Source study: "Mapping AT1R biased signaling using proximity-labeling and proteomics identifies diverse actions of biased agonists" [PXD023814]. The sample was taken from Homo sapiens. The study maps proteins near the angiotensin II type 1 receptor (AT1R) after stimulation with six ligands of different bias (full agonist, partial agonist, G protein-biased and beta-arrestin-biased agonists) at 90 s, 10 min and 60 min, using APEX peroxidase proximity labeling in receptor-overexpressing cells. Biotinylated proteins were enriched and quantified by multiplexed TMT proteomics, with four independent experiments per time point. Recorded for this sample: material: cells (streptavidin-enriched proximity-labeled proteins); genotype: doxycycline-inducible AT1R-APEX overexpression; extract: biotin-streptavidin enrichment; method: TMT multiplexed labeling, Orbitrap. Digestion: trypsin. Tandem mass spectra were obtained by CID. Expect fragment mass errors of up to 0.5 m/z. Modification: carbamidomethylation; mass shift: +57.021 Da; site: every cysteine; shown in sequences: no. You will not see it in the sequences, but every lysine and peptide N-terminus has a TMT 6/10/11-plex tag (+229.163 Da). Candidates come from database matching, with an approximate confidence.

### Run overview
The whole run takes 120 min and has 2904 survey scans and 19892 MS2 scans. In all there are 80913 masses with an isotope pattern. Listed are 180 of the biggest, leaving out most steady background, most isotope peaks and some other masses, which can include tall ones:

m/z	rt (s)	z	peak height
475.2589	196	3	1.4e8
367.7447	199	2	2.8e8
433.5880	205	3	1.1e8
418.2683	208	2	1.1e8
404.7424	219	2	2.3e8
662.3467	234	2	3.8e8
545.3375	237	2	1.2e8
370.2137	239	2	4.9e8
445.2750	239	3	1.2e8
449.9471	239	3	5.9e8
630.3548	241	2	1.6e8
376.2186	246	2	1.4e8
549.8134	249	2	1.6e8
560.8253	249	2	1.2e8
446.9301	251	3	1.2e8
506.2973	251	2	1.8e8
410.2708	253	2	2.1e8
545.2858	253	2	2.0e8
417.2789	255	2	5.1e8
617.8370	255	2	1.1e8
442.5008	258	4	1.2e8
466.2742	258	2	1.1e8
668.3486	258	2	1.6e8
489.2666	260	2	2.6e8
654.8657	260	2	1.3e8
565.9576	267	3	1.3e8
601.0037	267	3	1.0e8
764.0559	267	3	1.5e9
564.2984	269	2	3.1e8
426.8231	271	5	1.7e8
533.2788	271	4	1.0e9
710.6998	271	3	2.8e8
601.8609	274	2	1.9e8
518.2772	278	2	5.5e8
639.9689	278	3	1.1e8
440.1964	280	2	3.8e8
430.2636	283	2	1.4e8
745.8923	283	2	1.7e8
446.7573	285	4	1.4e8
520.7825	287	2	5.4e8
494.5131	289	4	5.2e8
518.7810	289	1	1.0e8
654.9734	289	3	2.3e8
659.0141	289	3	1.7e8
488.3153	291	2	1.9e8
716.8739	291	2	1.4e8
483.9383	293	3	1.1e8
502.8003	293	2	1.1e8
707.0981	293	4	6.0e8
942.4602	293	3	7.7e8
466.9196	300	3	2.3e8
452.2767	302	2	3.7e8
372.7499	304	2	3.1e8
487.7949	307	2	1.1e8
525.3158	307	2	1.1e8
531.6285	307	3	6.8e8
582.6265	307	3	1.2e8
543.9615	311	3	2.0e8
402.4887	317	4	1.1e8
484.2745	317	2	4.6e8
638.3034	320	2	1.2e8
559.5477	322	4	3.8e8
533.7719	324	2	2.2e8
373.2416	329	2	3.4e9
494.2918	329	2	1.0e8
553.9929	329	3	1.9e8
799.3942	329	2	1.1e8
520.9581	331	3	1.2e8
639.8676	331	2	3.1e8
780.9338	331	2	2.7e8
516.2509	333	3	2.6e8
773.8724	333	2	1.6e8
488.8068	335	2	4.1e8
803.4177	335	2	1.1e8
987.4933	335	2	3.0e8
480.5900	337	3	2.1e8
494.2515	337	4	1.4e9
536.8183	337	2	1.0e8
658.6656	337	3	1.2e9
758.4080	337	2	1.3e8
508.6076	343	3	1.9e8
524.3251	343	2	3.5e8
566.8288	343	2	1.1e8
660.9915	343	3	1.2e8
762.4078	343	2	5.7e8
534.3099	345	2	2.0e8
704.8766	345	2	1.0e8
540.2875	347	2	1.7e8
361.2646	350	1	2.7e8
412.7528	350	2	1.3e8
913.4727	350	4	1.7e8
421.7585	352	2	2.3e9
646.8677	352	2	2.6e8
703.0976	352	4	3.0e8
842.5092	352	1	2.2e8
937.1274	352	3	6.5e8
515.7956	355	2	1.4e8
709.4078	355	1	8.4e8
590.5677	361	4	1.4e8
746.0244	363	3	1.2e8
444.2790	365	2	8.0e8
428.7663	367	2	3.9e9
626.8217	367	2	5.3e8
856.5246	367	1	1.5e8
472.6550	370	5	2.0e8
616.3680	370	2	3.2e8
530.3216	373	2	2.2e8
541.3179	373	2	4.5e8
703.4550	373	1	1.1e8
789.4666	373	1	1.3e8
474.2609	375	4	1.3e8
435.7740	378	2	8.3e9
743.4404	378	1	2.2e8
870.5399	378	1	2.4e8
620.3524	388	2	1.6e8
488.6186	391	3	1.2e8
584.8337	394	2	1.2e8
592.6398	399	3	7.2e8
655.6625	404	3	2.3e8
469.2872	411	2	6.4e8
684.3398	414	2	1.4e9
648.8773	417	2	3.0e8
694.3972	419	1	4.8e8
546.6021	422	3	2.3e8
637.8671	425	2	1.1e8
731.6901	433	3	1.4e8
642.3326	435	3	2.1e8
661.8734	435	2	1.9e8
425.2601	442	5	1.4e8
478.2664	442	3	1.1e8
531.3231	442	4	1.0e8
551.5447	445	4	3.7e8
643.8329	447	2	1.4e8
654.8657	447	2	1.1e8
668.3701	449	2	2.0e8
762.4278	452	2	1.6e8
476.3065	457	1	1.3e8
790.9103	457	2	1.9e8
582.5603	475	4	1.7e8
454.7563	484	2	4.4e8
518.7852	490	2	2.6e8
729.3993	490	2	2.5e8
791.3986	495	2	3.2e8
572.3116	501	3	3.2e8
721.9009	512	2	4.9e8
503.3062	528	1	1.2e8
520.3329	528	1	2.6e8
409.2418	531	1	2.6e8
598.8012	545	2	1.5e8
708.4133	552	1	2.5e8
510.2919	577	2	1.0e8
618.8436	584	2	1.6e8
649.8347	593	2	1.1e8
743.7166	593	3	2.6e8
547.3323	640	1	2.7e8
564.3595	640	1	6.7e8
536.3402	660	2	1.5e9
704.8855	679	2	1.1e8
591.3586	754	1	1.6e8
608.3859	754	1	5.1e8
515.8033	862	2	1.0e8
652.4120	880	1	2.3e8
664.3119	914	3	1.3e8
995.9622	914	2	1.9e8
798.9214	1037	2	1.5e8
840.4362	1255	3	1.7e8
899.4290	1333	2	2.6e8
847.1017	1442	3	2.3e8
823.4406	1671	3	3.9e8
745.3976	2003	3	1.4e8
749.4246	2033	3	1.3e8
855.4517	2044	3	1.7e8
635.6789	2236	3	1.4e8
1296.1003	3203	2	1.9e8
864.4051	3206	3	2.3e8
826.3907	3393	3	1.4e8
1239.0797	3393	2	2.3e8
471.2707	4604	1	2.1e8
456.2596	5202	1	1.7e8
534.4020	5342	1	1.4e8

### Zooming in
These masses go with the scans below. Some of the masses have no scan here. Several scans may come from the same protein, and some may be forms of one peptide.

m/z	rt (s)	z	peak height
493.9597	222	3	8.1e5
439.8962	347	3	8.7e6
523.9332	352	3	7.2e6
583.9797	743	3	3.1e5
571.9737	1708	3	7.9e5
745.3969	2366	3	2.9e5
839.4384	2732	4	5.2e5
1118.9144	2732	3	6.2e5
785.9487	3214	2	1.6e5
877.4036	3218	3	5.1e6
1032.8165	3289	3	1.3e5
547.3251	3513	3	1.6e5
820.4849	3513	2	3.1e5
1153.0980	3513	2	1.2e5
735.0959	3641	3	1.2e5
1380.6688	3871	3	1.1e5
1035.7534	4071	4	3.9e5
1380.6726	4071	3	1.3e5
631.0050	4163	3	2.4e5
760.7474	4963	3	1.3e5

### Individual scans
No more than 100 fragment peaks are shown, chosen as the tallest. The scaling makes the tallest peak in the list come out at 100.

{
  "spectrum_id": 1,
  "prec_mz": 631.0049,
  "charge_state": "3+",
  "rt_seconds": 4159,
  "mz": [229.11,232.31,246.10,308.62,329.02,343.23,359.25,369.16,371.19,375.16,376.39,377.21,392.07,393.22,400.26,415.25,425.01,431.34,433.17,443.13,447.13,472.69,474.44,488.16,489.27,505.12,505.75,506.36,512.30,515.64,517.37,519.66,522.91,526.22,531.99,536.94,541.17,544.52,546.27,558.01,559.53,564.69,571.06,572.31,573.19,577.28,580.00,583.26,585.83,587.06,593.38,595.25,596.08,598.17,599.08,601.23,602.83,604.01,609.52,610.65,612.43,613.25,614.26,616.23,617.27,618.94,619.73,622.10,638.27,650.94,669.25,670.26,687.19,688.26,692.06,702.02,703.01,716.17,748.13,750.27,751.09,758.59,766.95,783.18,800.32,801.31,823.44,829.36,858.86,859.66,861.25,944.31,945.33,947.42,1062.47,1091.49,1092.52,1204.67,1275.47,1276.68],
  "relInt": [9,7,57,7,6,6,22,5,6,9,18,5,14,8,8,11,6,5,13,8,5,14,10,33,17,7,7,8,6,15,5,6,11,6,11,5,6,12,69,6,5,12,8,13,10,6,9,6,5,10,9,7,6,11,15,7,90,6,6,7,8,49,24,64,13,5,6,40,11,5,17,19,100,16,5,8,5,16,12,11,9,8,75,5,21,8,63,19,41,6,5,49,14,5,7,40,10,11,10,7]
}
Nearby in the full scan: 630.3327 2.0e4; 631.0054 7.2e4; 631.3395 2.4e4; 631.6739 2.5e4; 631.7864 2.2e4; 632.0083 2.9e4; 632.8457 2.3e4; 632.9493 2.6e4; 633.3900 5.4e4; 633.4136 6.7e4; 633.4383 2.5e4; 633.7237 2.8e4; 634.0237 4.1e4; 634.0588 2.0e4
Fragment matches: 246.10 y2, 359.25 y3, 488.16 y4, 616.23 y5, 308.62 y5++, 687.19 y6, 800.32 y7, 947.42 y8, 474.44 y8++, 1062.47 y9, 531.99 y9++, 343.23 b1, 587.06 b3, 716.17 b4, 829.36 b5, 944.31 b6, 1091.49 b7, 546.27 b7++, 1204.67 b8, 602.83 b8++, 1275.47 b9, 638.27 b9++, 766.95 b11++, 823.44 b12++, 858.86 b13++, 229.11 y2-NH3, 598.17 y5-H2O, 669.25 y6-H2O, 670.26 y6-NH3, 617.27 y5 13C, 688.26 y6 13C, 801.31 y7 13C, 945.33 b6 13C, 1092.52 b7 13C
Likeliest peptide: LEDEIDFLAQELAR [confident, 99%]

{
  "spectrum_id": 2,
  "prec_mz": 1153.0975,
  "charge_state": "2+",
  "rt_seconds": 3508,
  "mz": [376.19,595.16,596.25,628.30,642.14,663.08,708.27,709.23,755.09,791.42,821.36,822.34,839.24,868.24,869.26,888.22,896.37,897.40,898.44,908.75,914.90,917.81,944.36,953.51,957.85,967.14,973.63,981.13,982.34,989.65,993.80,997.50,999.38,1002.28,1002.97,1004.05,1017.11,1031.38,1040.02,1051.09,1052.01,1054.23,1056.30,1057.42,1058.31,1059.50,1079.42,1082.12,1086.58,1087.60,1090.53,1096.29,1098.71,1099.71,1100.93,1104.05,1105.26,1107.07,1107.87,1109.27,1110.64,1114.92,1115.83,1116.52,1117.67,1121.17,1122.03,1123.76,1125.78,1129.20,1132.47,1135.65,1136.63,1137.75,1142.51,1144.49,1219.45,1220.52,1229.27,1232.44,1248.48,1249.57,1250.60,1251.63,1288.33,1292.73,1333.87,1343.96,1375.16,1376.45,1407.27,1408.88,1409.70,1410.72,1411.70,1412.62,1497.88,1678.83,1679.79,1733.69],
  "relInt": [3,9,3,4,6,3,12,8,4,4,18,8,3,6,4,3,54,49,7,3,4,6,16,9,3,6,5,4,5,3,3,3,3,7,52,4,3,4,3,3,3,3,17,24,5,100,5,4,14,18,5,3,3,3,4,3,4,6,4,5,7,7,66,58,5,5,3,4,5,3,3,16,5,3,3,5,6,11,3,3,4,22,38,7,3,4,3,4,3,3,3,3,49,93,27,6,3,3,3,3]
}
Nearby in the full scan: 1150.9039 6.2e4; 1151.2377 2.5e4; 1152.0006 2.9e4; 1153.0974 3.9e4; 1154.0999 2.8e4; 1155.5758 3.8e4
Fragment matches: no assignments
Likeliest peptide: not identified

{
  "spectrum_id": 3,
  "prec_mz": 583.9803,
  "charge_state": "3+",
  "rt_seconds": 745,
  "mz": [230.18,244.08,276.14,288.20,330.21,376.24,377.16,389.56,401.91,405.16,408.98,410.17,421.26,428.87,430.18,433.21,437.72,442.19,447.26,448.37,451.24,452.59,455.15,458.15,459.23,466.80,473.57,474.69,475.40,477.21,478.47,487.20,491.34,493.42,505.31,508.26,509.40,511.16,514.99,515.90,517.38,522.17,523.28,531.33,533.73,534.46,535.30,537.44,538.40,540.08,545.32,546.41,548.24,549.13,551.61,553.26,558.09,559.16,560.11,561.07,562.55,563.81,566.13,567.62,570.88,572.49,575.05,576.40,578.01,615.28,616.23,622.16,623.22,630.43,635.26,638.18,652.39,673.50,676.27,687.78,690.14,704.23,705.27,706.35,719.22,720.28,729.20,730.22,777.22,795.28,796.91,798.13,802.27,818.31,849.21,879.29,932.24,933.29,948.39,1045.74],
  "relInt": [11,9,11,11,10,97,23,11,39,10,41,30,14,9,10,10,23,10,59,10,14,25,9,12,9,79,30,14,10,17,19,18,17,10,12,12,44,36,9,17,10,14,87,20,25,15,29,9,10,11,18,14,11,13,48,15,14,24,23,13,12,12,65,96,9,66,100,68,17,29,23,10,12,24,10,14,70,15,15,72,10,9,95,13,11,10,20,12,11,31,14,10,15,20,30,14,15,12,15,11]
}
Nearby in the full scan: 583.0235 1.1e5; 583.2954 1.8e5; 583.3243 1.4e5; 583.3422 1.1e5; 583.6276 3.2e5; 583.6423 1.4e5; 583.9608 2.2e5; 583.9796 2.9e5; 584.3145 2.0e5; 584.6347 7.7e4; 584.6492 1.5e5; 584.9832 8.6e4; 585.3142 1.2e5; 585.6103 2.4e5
Fragment matches: 376.24 y1, 447.26 y2, 576.40 y3, 705.27 y4, 818.31 y5, 478.47 y6++, 522.17 b2, 635.26 b3, 795.28 b4, 466.80 b5++, 523.28 b6++, 652.39 b8++, 687.78 b9++, 377.16 y1 13C, 448.37 y2 13C, 706.35 y4 13C
Likeliest peptide: EYLCHLEEAK [confident, 99%]

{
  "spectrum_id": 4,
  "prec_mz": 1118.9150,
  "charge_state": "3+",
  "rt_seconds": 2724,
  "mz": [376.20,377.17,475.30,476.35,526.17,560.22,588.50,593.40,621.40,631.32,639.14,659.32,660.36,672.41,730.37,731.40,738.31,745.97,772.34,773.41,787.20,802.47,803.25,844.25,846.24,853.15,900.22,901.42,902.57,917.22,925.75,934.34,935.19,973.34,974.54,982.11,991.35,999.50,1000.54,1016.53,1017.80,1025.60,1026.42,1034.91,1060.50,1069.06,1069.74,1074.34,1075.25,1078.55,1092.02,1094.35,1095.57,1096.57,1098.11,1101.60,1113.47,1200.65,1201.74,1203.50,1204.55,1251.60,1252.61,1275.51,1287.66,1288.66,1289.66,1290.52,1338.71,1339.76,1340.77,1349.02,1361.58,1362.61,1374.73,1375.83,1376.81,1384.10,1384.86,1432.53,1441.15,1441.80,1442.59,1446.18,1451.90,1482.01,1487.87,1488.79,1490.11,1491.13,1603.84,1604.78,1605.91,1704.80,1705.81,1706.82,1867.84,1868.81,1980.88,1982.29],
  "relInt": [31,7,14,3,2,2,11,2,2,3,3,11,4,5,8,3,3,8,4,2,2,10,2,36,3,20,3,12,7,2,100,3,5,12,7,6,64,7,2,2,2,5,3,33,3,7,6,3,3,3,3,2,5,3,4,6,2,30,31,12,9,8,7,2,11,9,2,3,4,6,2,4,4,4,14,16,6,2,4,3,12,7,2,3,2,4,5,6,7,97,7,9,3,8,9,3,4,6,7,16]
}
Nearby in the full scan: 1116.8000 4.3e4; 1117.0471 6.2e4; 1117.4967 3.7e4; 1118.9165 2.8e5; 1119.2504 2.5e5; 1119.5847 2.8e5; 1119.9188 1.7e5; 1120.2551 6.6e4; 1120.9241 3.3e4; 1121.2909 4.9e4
Fragment matches: 376.20 y1, 475.30 y2, 588.50 y3, 659.32 y4, 901.42 y6, 1016.53 y7, 1200.65 y9, 1287.66 y10, 1374.73 y11, 1487.87 y12, 560.22 b3, 631.32 b4, 730.37 b5, 973.34 b8, 1074.34 b9, 1203.50 b10, 1290.52 b11, 1361.58 b12, 1603.84 b14, 802.47 b14++, 1704.80 b15, 853.15 b15++, 1867.84 b16, 934.34 b16++, 1980.88 b17, 991.35 b17++, 1034.91 b18++, 1384.10 b25++, 1441.15 b26++, 999.50 y7-NH3, 1095.57 y8-H2O, 925.75 b16-H2O++, 377.17 y1 13C, 476.35 y2 13C, 660.36 y4 13C, 731.40 b5 13C, 902.57 y6 13C, 1000.54 y7-NH3 13C, 1204.55 b10 13C, 1288.66 y10 13C, 1604.78 b14 13C, 1705.81 b15 13C
Likeliest peptide: TNDAVDGATESAELTYISSSPDEIALVK [confident, 99%]

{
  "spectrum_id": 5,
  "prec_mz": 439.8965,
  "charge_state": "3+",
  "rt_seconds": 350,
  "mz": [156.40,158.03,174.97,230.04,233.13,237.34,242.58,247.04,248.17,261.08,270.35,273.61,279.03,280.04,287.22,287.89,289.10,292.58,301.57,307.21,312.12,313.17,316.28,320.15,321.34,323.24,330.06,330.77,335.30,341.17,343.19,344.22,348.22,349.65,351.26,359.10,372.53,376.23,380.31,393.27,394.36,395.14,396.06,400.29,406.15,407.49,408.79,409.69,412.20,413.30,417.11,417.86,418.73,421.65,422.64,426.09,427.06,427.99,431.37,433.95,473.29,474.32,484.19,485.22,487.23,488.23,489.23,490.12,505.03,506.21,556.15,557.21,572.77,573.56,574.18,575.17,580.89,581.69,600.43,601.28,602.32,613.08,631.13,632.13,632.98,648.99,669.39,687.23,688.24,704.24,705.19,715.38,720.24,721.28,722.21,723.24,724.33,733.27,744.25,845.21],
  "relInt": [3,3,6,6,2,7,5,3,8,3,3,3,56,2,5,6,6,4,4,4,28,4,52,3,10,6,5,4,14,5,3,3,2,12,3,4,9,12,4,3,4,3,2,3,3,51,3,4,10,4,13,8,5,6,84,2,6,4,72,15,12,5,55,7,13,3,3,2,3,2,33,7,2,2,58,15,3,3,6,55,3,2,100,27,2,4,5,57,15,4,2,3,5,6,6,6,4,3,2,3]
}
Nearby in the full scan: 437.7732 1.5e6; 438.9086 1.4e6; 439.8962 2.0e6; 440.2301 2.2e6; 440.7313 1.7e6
Fragment matches: 174.97 y1, 312.12 y2, 427.06 y3, 484.19 y4, 631.13 y5, 316.28 y5++, 744.25 y6, 372.53 y6++, 359.10 b1, 487.23 b2, 574.18 b3, 687.23 b4, 417.86 b5++, 335.30 b4-H2O++, 433.95 prec-H2O+++, 485.22 y4 13C, 488.23 b2 13C, 575.17 b3 13C, 632.13 y5 13C, 688.24 b4 13C
Likeliest peptide: EQSIFGDHR [confident, 99%]

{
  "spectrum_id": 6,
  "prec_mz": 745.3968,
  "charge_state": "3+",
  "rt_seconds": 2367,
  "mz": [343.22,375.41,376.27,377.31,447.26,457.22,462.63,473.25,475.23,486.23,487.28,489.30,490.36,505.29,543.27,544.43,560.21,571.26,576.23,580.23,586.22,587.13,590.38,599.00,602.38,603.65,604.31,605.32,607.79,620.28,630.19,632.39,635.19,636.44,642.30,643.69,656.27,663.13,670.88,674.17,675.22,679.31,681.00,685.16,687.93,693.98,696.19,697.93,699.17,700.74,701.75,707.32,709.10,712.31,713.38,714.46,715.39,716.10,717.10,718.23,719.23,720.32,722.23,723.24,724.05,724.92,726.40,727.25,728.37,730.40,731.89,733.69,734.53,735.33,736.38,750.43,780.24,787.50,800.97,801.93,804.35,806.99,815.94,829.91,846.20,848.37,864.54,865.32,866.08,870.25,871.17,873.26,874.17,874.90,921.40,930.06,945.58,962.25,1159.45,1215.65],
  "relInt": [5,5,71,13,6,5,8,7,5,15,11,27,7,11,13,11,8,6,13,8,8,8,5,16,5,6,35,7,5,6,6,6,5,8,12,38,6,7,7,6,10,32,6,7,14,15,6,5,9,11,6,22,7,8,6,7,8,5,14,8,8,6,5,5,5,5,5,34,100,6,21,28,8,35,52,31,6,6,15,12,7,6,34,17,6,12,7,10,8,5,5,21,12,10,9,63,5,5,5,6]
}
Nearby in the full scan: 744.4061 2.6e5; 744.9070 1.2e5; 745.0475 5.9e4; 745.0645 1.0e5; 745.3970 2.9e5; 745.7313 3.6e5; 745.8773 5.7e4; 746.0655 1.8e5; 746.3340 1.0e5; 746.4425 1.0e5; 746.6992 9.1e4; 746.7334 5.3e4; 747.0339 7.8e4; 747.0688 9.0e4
Fragment matches: 376.27 y1, 489.30 y2, 604.31 y3, 735.33 y4, 848.37 y5, 560.21 b3, 1159.45 b8, 580.23 b8++, 693.98 b10++, 750.43 b11++, 815.94 b12++, 873.26 b13++, 930.06 b14++, 586.22 y3-H2O, 543.27 b3-NH3, 377.31 y1 13C, 490.36 y2 13C, 605.32 y3 13C
Likeliest peptide: SN[+0.9840]QQLENDLNLMDIK [leaning, 65%]; or SNQ[+0.9840]QLENDLNLMDIK [doubtful, 20%]

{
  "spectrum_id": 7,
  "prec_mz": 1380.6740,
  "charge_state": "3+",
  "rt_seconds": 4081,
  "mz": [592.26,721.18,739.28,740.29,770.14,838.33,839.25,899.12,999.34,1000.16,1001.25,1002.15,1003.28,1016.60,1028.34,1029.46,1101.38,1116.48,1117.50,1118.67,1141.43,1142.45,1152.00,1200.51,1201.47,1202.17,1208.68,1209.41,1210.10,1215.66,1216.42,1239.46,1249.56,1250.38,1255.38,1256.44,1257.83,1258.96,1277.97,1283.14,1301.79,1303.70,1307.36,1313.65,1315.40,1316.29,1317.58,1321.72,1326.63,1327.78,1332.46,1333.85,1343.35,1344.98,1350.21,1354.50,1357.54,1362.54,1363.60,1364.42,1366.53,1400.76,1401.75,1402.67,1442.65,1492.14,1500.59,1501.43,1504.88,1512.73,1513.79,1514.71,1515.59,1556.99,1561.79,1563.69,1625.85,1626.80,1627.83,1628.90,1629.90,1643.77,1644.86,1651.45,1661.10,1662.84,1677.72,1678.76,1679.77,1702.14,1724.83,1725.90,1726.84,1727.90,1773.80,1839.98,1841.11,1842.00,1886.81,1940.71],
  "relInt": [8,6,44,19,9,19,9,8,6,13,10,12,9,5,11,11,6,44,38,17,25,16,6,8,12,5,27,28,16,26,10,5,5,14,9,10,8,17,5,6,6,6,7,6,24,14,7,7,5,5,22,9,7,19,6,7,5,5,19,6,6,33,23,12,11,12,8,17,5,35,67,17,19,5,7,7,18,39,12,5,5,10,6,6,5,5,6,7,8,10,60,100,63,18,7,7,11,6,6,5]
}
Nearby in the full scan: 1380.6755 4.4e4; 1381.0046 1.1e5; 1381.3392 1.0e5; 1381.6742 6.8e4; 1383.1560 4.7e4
Fragment matches: 592.26 y3, 739.28 y4, 838.33 y5, 1116.48 y7, 1215.66 y8, 1400.76 y10, 1513.79 y11, 1000.16 y15++, 1101.38 y17++, 1208.68 y19++, 1350.21 y22++, 1556.99 y26++, 1028.34 b6, 1141.43 b7, 1255.38 b8, 1724.83 b13, 1326.63 y9-NH3, 1366.53 b9-H2O, 1512.73 b11 or b25++, 1625.85 b12 or y12-NH3, 740.29 y4 13C, 839.25 y5 13C, 1117.50 y7 13C, 1142.45 b7 13C, 1401.75 y10 13C, 1514.71 y11 13C
Likeliest peptide: DFYDEEINEGALVNTSDLNEELGQVDYVFTDK [confident, 99%]

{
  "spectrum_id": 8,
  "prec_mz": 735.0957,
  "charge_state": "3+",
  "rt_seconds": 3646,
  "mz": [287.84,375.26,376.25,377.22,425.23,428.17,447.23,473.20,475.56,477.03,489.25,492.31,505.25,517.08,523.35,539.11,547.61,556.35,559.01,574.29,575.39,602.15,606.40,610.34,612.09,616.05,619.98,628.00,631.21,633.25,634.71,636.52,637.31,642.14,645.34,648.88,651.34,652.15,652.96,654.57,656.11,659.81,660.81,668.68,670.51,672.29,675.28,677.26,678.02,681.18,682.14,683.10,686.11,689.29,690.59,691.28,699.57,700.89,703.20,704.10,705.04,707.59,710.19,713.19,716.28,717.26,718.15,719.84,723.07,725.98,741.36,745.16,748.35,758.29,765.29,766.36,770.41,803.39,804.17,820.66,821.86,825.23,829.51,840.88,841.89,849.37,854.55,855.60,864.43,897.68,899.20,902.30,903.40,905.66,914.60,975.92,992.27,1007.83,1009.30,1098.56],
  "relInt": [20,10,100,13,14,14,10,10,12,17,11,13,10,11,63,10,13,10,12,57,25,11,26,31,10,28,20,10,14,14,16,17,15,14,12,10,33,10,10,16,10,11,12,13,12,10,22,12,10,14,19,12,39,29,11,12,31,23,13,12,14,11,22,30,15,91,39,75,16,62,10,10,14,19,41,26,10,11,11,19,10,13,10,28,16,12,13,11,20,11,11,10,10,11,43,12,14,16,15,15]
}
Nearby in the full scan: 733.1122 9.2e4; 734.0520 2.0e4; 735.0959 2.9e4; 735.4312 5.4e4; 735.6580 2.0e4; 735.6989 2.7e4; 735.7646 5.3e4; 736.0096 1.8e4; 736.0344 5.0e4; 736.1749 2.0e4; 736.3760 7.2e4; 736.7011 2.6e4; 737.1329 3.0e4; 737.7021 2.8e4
Fragment matches: 376.25 y1, 523.35 y2, 651.34 y3, 765.29 y4, 864.43 y5, 741.36 b5, 854.55 b6, 492.31 b7++, 1098.56 b8, 606.40 b9++, 670.51 b10++, 719.84 b11++, 914.60 b14++, 377.22 y1 13C, 652.15 y3 13C, 766.36 y4 13C
Likeliest peptide: GVLLEIEDLQVNQFK [confident, 99%]

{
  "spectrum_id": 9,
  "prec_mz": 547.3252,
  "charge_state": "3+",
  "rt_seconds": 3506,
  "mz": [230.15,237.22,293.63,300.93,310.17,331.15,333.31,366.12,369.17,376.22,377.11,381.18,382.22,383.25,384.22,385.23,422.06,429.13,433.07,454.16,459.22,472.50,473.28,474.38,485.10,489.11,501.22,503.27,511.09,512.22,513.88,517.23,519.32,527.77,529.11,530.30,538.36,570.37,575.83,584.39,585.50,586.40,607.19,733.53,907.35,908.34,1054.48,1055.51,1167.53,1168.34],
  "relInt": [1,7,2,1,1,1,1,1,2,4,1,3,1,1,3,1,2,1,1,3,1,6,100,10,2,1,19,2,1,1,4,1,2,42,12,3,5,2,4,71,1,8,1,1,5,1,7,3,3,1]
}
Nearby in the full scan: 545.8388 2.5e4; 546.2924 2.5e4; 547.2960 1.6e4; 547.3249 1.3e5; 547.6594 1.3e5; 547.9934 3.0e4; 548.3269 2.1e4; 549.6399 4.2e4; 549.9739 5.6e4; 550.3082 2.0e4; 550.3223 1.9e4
Fragment matches: 376.22 y1, 473.28 y2, 237.22 y2++, 586.40 y3, 293.63 y3++, 907.35 b5, 454.16 b5++, 1054.48 b6, 527.77 b6++, 1167.53 b7, 584.39 b7++, 377.11 y1 13C, 474.38 y2 13C, 908.34 b5 13C, 1055.51 b6 13C, 1168.34 b7 13C
Likeliest peptide: YTLWNFLPK [confident, 99%]

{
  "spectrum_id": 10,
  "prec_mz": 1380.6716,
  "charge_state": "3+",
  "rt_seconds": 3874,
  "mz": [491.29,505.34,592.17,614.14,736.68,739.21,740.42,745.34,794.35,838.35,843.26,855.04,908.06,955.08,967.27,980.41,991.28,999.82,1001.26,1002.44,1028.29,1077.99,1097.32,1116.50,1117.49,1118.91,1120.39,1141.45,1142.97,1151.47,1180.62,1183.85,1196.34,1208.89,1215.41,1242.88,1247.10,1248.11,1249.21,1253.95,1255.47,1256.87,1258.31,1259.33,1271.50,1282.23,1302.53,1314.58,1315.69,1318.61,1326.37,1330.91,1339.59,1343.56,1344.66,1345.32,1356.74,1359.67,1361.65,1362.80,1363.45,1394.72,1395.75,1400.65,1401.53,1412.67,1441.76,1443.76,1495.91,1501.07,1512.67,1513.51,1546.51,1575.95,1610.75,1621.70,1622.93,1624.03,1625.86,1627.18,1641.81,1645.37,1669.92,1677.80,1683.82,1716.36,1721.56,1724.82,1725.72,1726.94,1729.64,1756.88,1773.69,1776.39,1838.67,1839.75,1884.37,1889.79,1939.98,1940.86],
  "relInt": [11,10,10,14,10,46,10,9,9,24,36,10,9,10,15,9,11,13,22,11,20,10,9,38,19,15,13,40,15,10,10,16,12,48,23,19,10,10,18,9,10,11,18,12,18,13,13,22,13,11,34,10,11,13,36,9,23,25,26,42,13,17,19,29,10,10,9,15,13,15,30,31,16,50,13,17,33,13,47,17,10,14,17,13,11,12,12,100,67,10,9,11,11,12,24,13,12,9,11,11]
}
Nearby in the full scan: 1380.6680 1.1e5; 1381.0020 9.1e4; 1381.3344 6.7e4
Same precursor as scan 7, but 3 min earlier. The peaks in common include scan 7's y3, y4, y5, y7, y8, y10, y11 and y19++.
Fragment matches: 491.29 y2, 592.17 y3, 739.21 y4, 838.35 y5, 1001.26 y6, 1116.50 y7, 1215.41 y8, 1343.56 y9, 1400.65 y10, 1513.51 y11, 1151.47 y18++, 1208.89 y19++, 1258.31 y20++, 1028.29 b6, 1141.45 b7, 1255.47 b8, 1625.86 b12, 1724.82 b13, 1838.67 b14, 1939.98 b15, 1361.65 b22-H2O++, 1314.58 y21++ or b21++, 1512.67 b25++ or b11, 1002.44 y6 13C, 1117.49 y7 13C, 1401.53 y10 13C, 1725.72 b13 13C, 1839.75 b14 13C, 1940.86 b15 13C
Likeliest peptide: DFYDEEINEGALVNTSDLNEELGQVDYVFTDK [confident, 99%]

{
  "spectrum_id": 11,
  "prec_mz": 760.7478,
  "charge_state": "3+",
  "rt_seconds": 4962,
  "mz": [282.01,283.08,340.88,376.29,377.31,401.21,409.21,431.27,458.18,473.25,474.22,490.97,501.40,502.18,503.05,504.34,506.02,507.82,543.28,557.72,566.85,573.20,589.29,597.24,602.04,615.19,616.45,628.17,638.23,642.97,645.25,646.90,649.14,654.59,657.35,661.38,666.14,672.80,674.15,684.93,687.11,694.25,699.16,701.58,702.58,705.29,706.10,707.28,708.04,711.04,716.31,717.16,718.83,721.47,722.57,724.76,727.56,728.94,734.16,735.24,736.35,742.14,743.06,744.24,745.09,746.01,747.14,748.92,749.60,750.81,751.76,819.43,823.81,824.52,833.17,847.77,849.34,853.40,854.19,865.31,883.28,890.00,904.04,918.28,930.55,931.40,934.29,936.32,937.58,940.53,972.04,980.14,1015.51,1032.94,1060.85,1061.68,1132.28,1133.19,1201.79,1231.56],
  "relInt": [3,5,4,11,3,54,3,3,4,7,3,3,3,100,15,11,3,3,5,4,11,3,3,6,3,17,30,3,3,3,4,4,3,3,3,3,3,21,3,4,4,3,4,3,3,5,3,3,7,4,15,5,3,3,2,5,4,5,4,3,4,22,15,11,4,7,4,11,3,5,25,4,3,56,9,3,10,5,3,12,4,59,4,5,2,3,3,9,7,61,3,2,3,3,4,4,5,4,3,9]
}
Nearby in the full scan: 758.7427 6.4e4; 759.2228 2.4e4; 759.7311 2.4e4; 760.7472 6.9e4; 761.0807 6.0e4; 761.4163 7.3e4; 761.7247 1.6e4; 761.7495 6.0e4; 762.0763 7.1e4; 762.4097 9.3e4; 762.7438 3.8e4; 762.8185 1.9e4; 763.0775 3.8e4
Fragment matches: 401.21 y3, 502.18 y4, 615.19 y5, 849.34 y7, 936.32 y8, 705.29 b5, 865.31 b6, 566.85 b9++, 1231.56 b10, 616.45 b10++, 672.80 b11++, 716.31 b12++, 833.17 b14++, 890.00 b15++, 940.53 b16++, 597.24 y5-H2O, 824.52 b14-H2O++, 503.05 y4 13C, 706.10 b5 13C
Likeliest peptide: LFGASCPVAVLSSFLTPER [confident, 99%]

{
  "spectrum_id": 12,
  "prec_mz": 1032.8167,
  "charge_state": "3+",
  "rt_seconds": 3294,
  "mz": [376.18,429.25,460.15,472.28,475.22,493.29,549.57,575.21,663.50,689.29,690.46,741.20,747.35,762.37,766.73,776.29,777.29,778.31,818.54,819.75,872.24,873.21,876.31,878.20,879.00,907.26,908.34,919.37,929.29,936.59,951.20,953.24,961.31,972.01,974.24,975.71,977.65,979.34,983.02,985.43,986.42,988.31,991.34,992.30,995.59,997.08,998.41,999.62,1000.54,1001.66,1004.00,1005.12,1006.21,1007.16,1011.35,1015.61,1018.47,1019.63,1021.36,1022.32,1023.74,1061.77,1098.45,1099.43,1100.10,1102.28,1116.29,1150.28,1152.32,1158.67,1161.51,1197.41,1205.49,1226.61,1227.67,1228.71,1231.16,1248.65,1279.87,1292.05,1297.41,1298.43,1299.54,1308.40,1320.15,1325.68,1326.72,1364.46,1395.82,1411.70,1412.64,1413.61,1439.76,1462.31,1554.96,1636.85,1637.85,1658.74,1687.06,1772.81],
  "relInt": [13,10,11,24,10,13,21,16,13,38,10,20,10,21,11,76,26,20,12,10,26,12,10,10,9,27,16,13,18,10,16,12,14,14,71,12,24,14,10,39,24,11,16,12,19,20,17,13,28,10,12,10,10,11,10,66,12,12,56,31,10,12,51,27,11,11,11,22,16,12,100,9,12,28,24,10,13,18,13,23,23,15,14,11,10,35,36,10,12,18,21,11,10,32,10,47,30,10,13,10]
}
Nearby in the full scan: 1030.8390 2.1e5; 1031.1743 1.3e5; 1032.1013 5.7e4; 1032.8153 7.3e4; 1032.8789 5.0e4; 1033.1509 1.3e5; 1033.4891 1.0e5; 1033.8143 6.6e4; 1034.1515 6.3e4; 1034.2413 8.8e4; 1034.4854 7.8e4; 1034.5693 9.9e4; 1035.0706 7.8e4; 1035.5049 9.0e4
Fragment matches: 460.15 y4, 575.21 y5, 689.29 y6, 776.29 y7, 907.26 y8, 1021.36 y9, 1150.28 y10, 1297.41 y11, 472.28 b2, 985.43 b7, 1098.45 b8, 1226.61 b9, 1325.68 b10, 1439.76 b11, 974.24 b15++, 1161.51 b18++, 690.46 y6 13C, 777.29 y7 13C, 908.34 y8 13C, 986.42 b7 13C, 1022.32 y9 13C, 1099.43 b8 13C, 1227.67 b9 13C, 1298.43 y11 13C, 1326.72 b10 13C
Likeliest peptide: IEPGDMLLQVNDMNFENMSNDDAVR [confident, 99%]

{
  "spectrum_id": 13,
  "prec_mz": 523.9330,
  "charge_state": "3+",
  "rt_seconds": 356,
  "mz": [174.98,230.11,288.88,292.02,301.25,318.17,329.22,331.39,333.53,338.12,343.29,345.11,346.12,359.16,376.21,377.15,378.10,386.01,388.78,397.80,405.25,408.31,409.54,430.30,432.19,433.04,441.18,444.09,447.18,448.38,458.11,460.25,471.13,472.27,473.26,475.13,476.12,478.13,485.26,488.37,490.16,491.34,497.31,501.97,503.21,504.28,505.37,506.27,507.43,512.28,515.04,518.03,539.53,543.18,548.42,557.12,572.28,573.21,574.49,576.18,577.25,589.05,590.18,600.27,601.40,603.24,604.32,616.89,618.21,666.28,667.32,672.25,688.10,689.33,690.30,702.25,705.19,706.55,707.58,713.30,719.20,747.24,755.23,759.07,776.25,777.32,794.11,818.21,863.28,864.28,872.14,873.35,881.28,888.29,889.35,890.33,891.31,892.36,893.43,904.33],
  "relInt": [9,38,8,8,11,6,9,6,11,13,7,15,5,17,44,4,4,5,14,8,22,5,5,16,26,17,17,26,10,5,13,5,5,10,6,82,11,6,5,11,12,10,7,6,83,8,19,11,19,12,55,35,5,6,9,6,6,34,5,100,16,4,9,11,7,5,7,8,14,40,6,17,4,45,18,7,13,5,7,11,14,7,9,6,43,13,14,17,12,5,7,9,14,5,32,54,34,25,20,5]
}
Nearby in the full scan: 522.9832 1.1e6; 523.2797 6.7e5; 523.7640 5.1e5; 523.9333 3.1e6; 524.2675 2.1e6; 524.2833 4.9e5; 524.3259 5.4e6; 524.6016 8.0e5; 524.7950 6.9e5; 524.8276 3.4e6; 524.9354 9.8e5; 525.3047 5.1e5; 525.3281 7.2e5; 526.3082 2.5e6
Fragment matches: 174.98 y1, 338.12 y2, 475.13 y3, 576.18 y4, 689.33 y5, 776.25 y6, 904.33 y7, 432.19 b2, 503.21 b3, 666.28 b4, 397.80 b5++, 881.28 b6, 441.18 b6++, 548.42 b8++, 616.89 b9++, 672.25 y5-NH3, 485.26 b3-H2O, 345.11 b1 or y5++, 388.78 y6++ or b5-H2O++, 518.03 prec-H2O+++, 476.12 y3 13C, 504.28 b3 13C, 577.25 y4 13C, 667.32 b4 13C, 690.30 y5 13C, 777.32 y6 13C
Likeliest peptide: DSAYQSITHYR [confident, 99%]

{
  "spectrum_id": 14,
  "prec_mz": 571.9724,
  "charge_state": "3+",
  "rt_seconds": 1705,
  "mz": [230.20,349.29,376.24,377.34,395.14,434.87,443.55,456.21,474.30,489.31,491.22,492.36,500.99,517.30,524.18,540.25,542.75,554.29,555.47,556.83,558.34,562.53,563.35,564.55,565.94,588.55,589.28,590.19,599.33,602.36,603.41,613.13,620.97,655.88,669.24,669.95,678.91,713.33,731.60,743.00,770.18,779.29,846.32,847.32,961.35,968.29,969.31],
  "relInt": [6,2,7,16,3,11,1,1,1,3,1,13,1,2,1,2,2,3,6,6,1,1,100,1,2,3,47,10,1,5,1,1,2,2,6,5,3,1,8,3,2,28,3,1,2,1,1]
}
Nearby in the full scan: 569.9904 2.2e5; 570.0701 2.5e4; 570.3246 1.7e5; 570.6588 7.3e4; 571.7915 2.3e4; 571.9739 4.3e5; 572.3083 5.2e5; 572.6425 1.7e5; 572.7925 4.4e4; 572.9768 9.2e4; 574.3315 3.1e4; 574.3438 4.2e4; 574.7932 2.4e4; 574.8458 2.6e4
Fragment matches: 376.24 y1, 489.31 y2, 602.36 y3, 731.60 y4, 846.32 y5, 563.35 y8++, 669.24 y10++, 377.34 b1, 589.28 b3, 434.87 b6++, 492.36 b7++, 556.83 b8++, 554.29 y8-H2O++, 349.29 a1, 590.19 b3 13C, 603.41 y3 13C, 847.32 y5 13C
Likeliest peptide: FPDAGEDELLK with a sodium ion in place of a proton (+21.982 Da) (unlocalised) [fairly confident, 90%]

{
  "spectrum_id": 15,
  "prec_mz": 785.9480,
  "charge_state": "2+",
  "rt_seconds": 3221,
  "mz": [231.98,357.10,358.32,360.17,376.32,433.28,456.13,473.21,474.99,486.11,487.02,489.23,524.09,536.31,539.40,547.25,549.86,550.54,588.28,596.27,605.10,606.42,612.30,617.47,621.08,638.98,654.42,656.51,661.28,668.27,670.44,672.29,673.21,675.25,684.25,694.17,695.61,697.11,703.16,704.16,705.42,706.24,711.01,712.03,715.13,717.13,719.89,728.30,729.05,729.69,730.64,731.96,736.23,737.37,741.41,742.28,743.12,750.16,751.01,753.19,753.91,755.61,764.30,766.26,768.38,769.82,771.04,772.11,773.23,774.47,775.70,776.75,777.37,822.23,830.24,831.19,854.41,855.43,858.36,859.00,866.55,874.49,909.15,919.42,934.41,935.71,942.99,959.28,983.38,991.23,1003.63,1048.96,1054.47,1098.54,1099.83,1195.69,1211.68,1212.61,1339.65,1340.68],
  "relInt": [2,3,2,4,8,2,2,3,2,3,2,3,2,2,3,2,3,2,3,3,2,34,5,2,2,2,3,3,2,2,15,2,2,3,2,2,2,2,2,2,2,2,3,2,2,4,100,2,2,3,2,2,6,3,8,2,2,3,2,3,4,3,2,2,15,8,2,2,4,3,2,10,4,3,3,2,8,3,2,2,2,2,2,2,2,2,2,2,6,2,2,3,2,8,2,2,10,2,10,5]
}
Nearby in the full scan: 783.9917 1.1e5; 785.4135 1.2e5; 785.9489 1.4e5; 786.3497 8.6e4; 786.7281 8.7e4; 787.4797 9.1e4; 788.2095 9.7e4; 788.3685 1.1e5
Relative to scan 8, the neutral mass is about 632.38 Da lighter. Shared peaks include scan 8's b5, b6 and b8. Shifted by that mass: scan 8's y5 to 231.98 (y2 here).
Fragment matches: 231.98 y2, 360.17 y3, 473.21 y4, 588.28 y5, 830.24 y7, 612.30 b4, 741.41 b5, 854.41 b6, 1098.54 b8, 1211.68 b9, 1339.65 b10, 1054.47 y9-H2O, 776.75 prec-H2O++, 742.28 b5 13C, 831.19 y7 13C, 855.43 b6 13C, 1212.61 b9 13C, 1340.68 b10 13C
Likeliest peptide: GVLLEIEDLQVN [confident, 99%]

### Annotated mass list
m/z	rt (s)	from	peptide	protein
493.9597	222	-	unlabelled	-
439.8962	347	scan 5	EQSIFGDHR	DBN1
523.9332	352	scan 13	DSAYQSITHYR	EMD
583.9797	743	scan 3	EYLCHLEEAK	IQGAP1 (or a close relative)
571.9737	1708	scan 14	FPDAGEDELLK + a sodium ion in place of a proton (+21.982 Da) (site open)	IQGAP1
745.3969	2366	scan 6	SN[+0.9840]QQLENDLNLMDIK (site uncertain)	IQGAP1
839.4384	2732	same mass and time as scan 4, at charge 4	TNDAVDGATESAELTYISSSPDEIALVK	ATP11C
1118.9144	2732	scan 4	TNDAVDGATESAELTYISSSPDEIALVK	ATP11C
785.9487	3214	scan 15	GVLLEIEDLQVN	IQGAP1
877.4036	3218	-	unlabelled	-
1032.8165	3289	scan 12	IEPGDMLLQVNDMNFENMSNDDAVR	DVL2
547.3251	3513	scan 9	YTLWNFLPK	ATP11C
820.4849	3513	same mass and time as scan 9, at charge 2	YTLWNFLPK	ATP11C
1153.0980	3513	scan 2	unlabelled	-
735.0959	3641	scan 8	GVLLEIEDLQVNQFK	IQGAP1
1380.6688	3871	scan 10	DFYDEEINEGALVNTSDLNEELGQVDYVFTDK	ATP11C
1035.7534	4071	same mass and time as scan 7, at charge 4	DFYDEEINEGALVNTSDLNEELGQVDYVFTDK	ATP11C
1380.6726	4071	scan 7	DFYDEEINEGALVNTSDLNEELGQVDYVFTDK	ATP11C
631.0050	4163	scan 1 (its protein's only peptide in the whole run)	LEDEIDFLAQELAR	NPDC1 (rests on one peptide)
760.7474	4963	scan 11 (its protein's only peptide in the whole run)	LFGASCPVAVLSSFLTPER	MAN2C1 (rests on one peptide)

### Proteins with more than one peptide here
- Scans 3, 6, 8, 14 and 15: 5 peptides of Ras GTPase-activating-like protein IQGAP1 (IQGAP1, P46940). These scans cover residues 42-51, 902-916, 1175-1185 and 1572-1586 of its 1657 residues. 1 of the peptides could also come from a close relative.
- Scans 4, 7, 9 and 10: 3 peptides of Phospholipid-transporting ATPase IG (ATP11C, Q8NB49). These scans cover residues 53-61, 382-413 and 479-506 of its 1132 residues.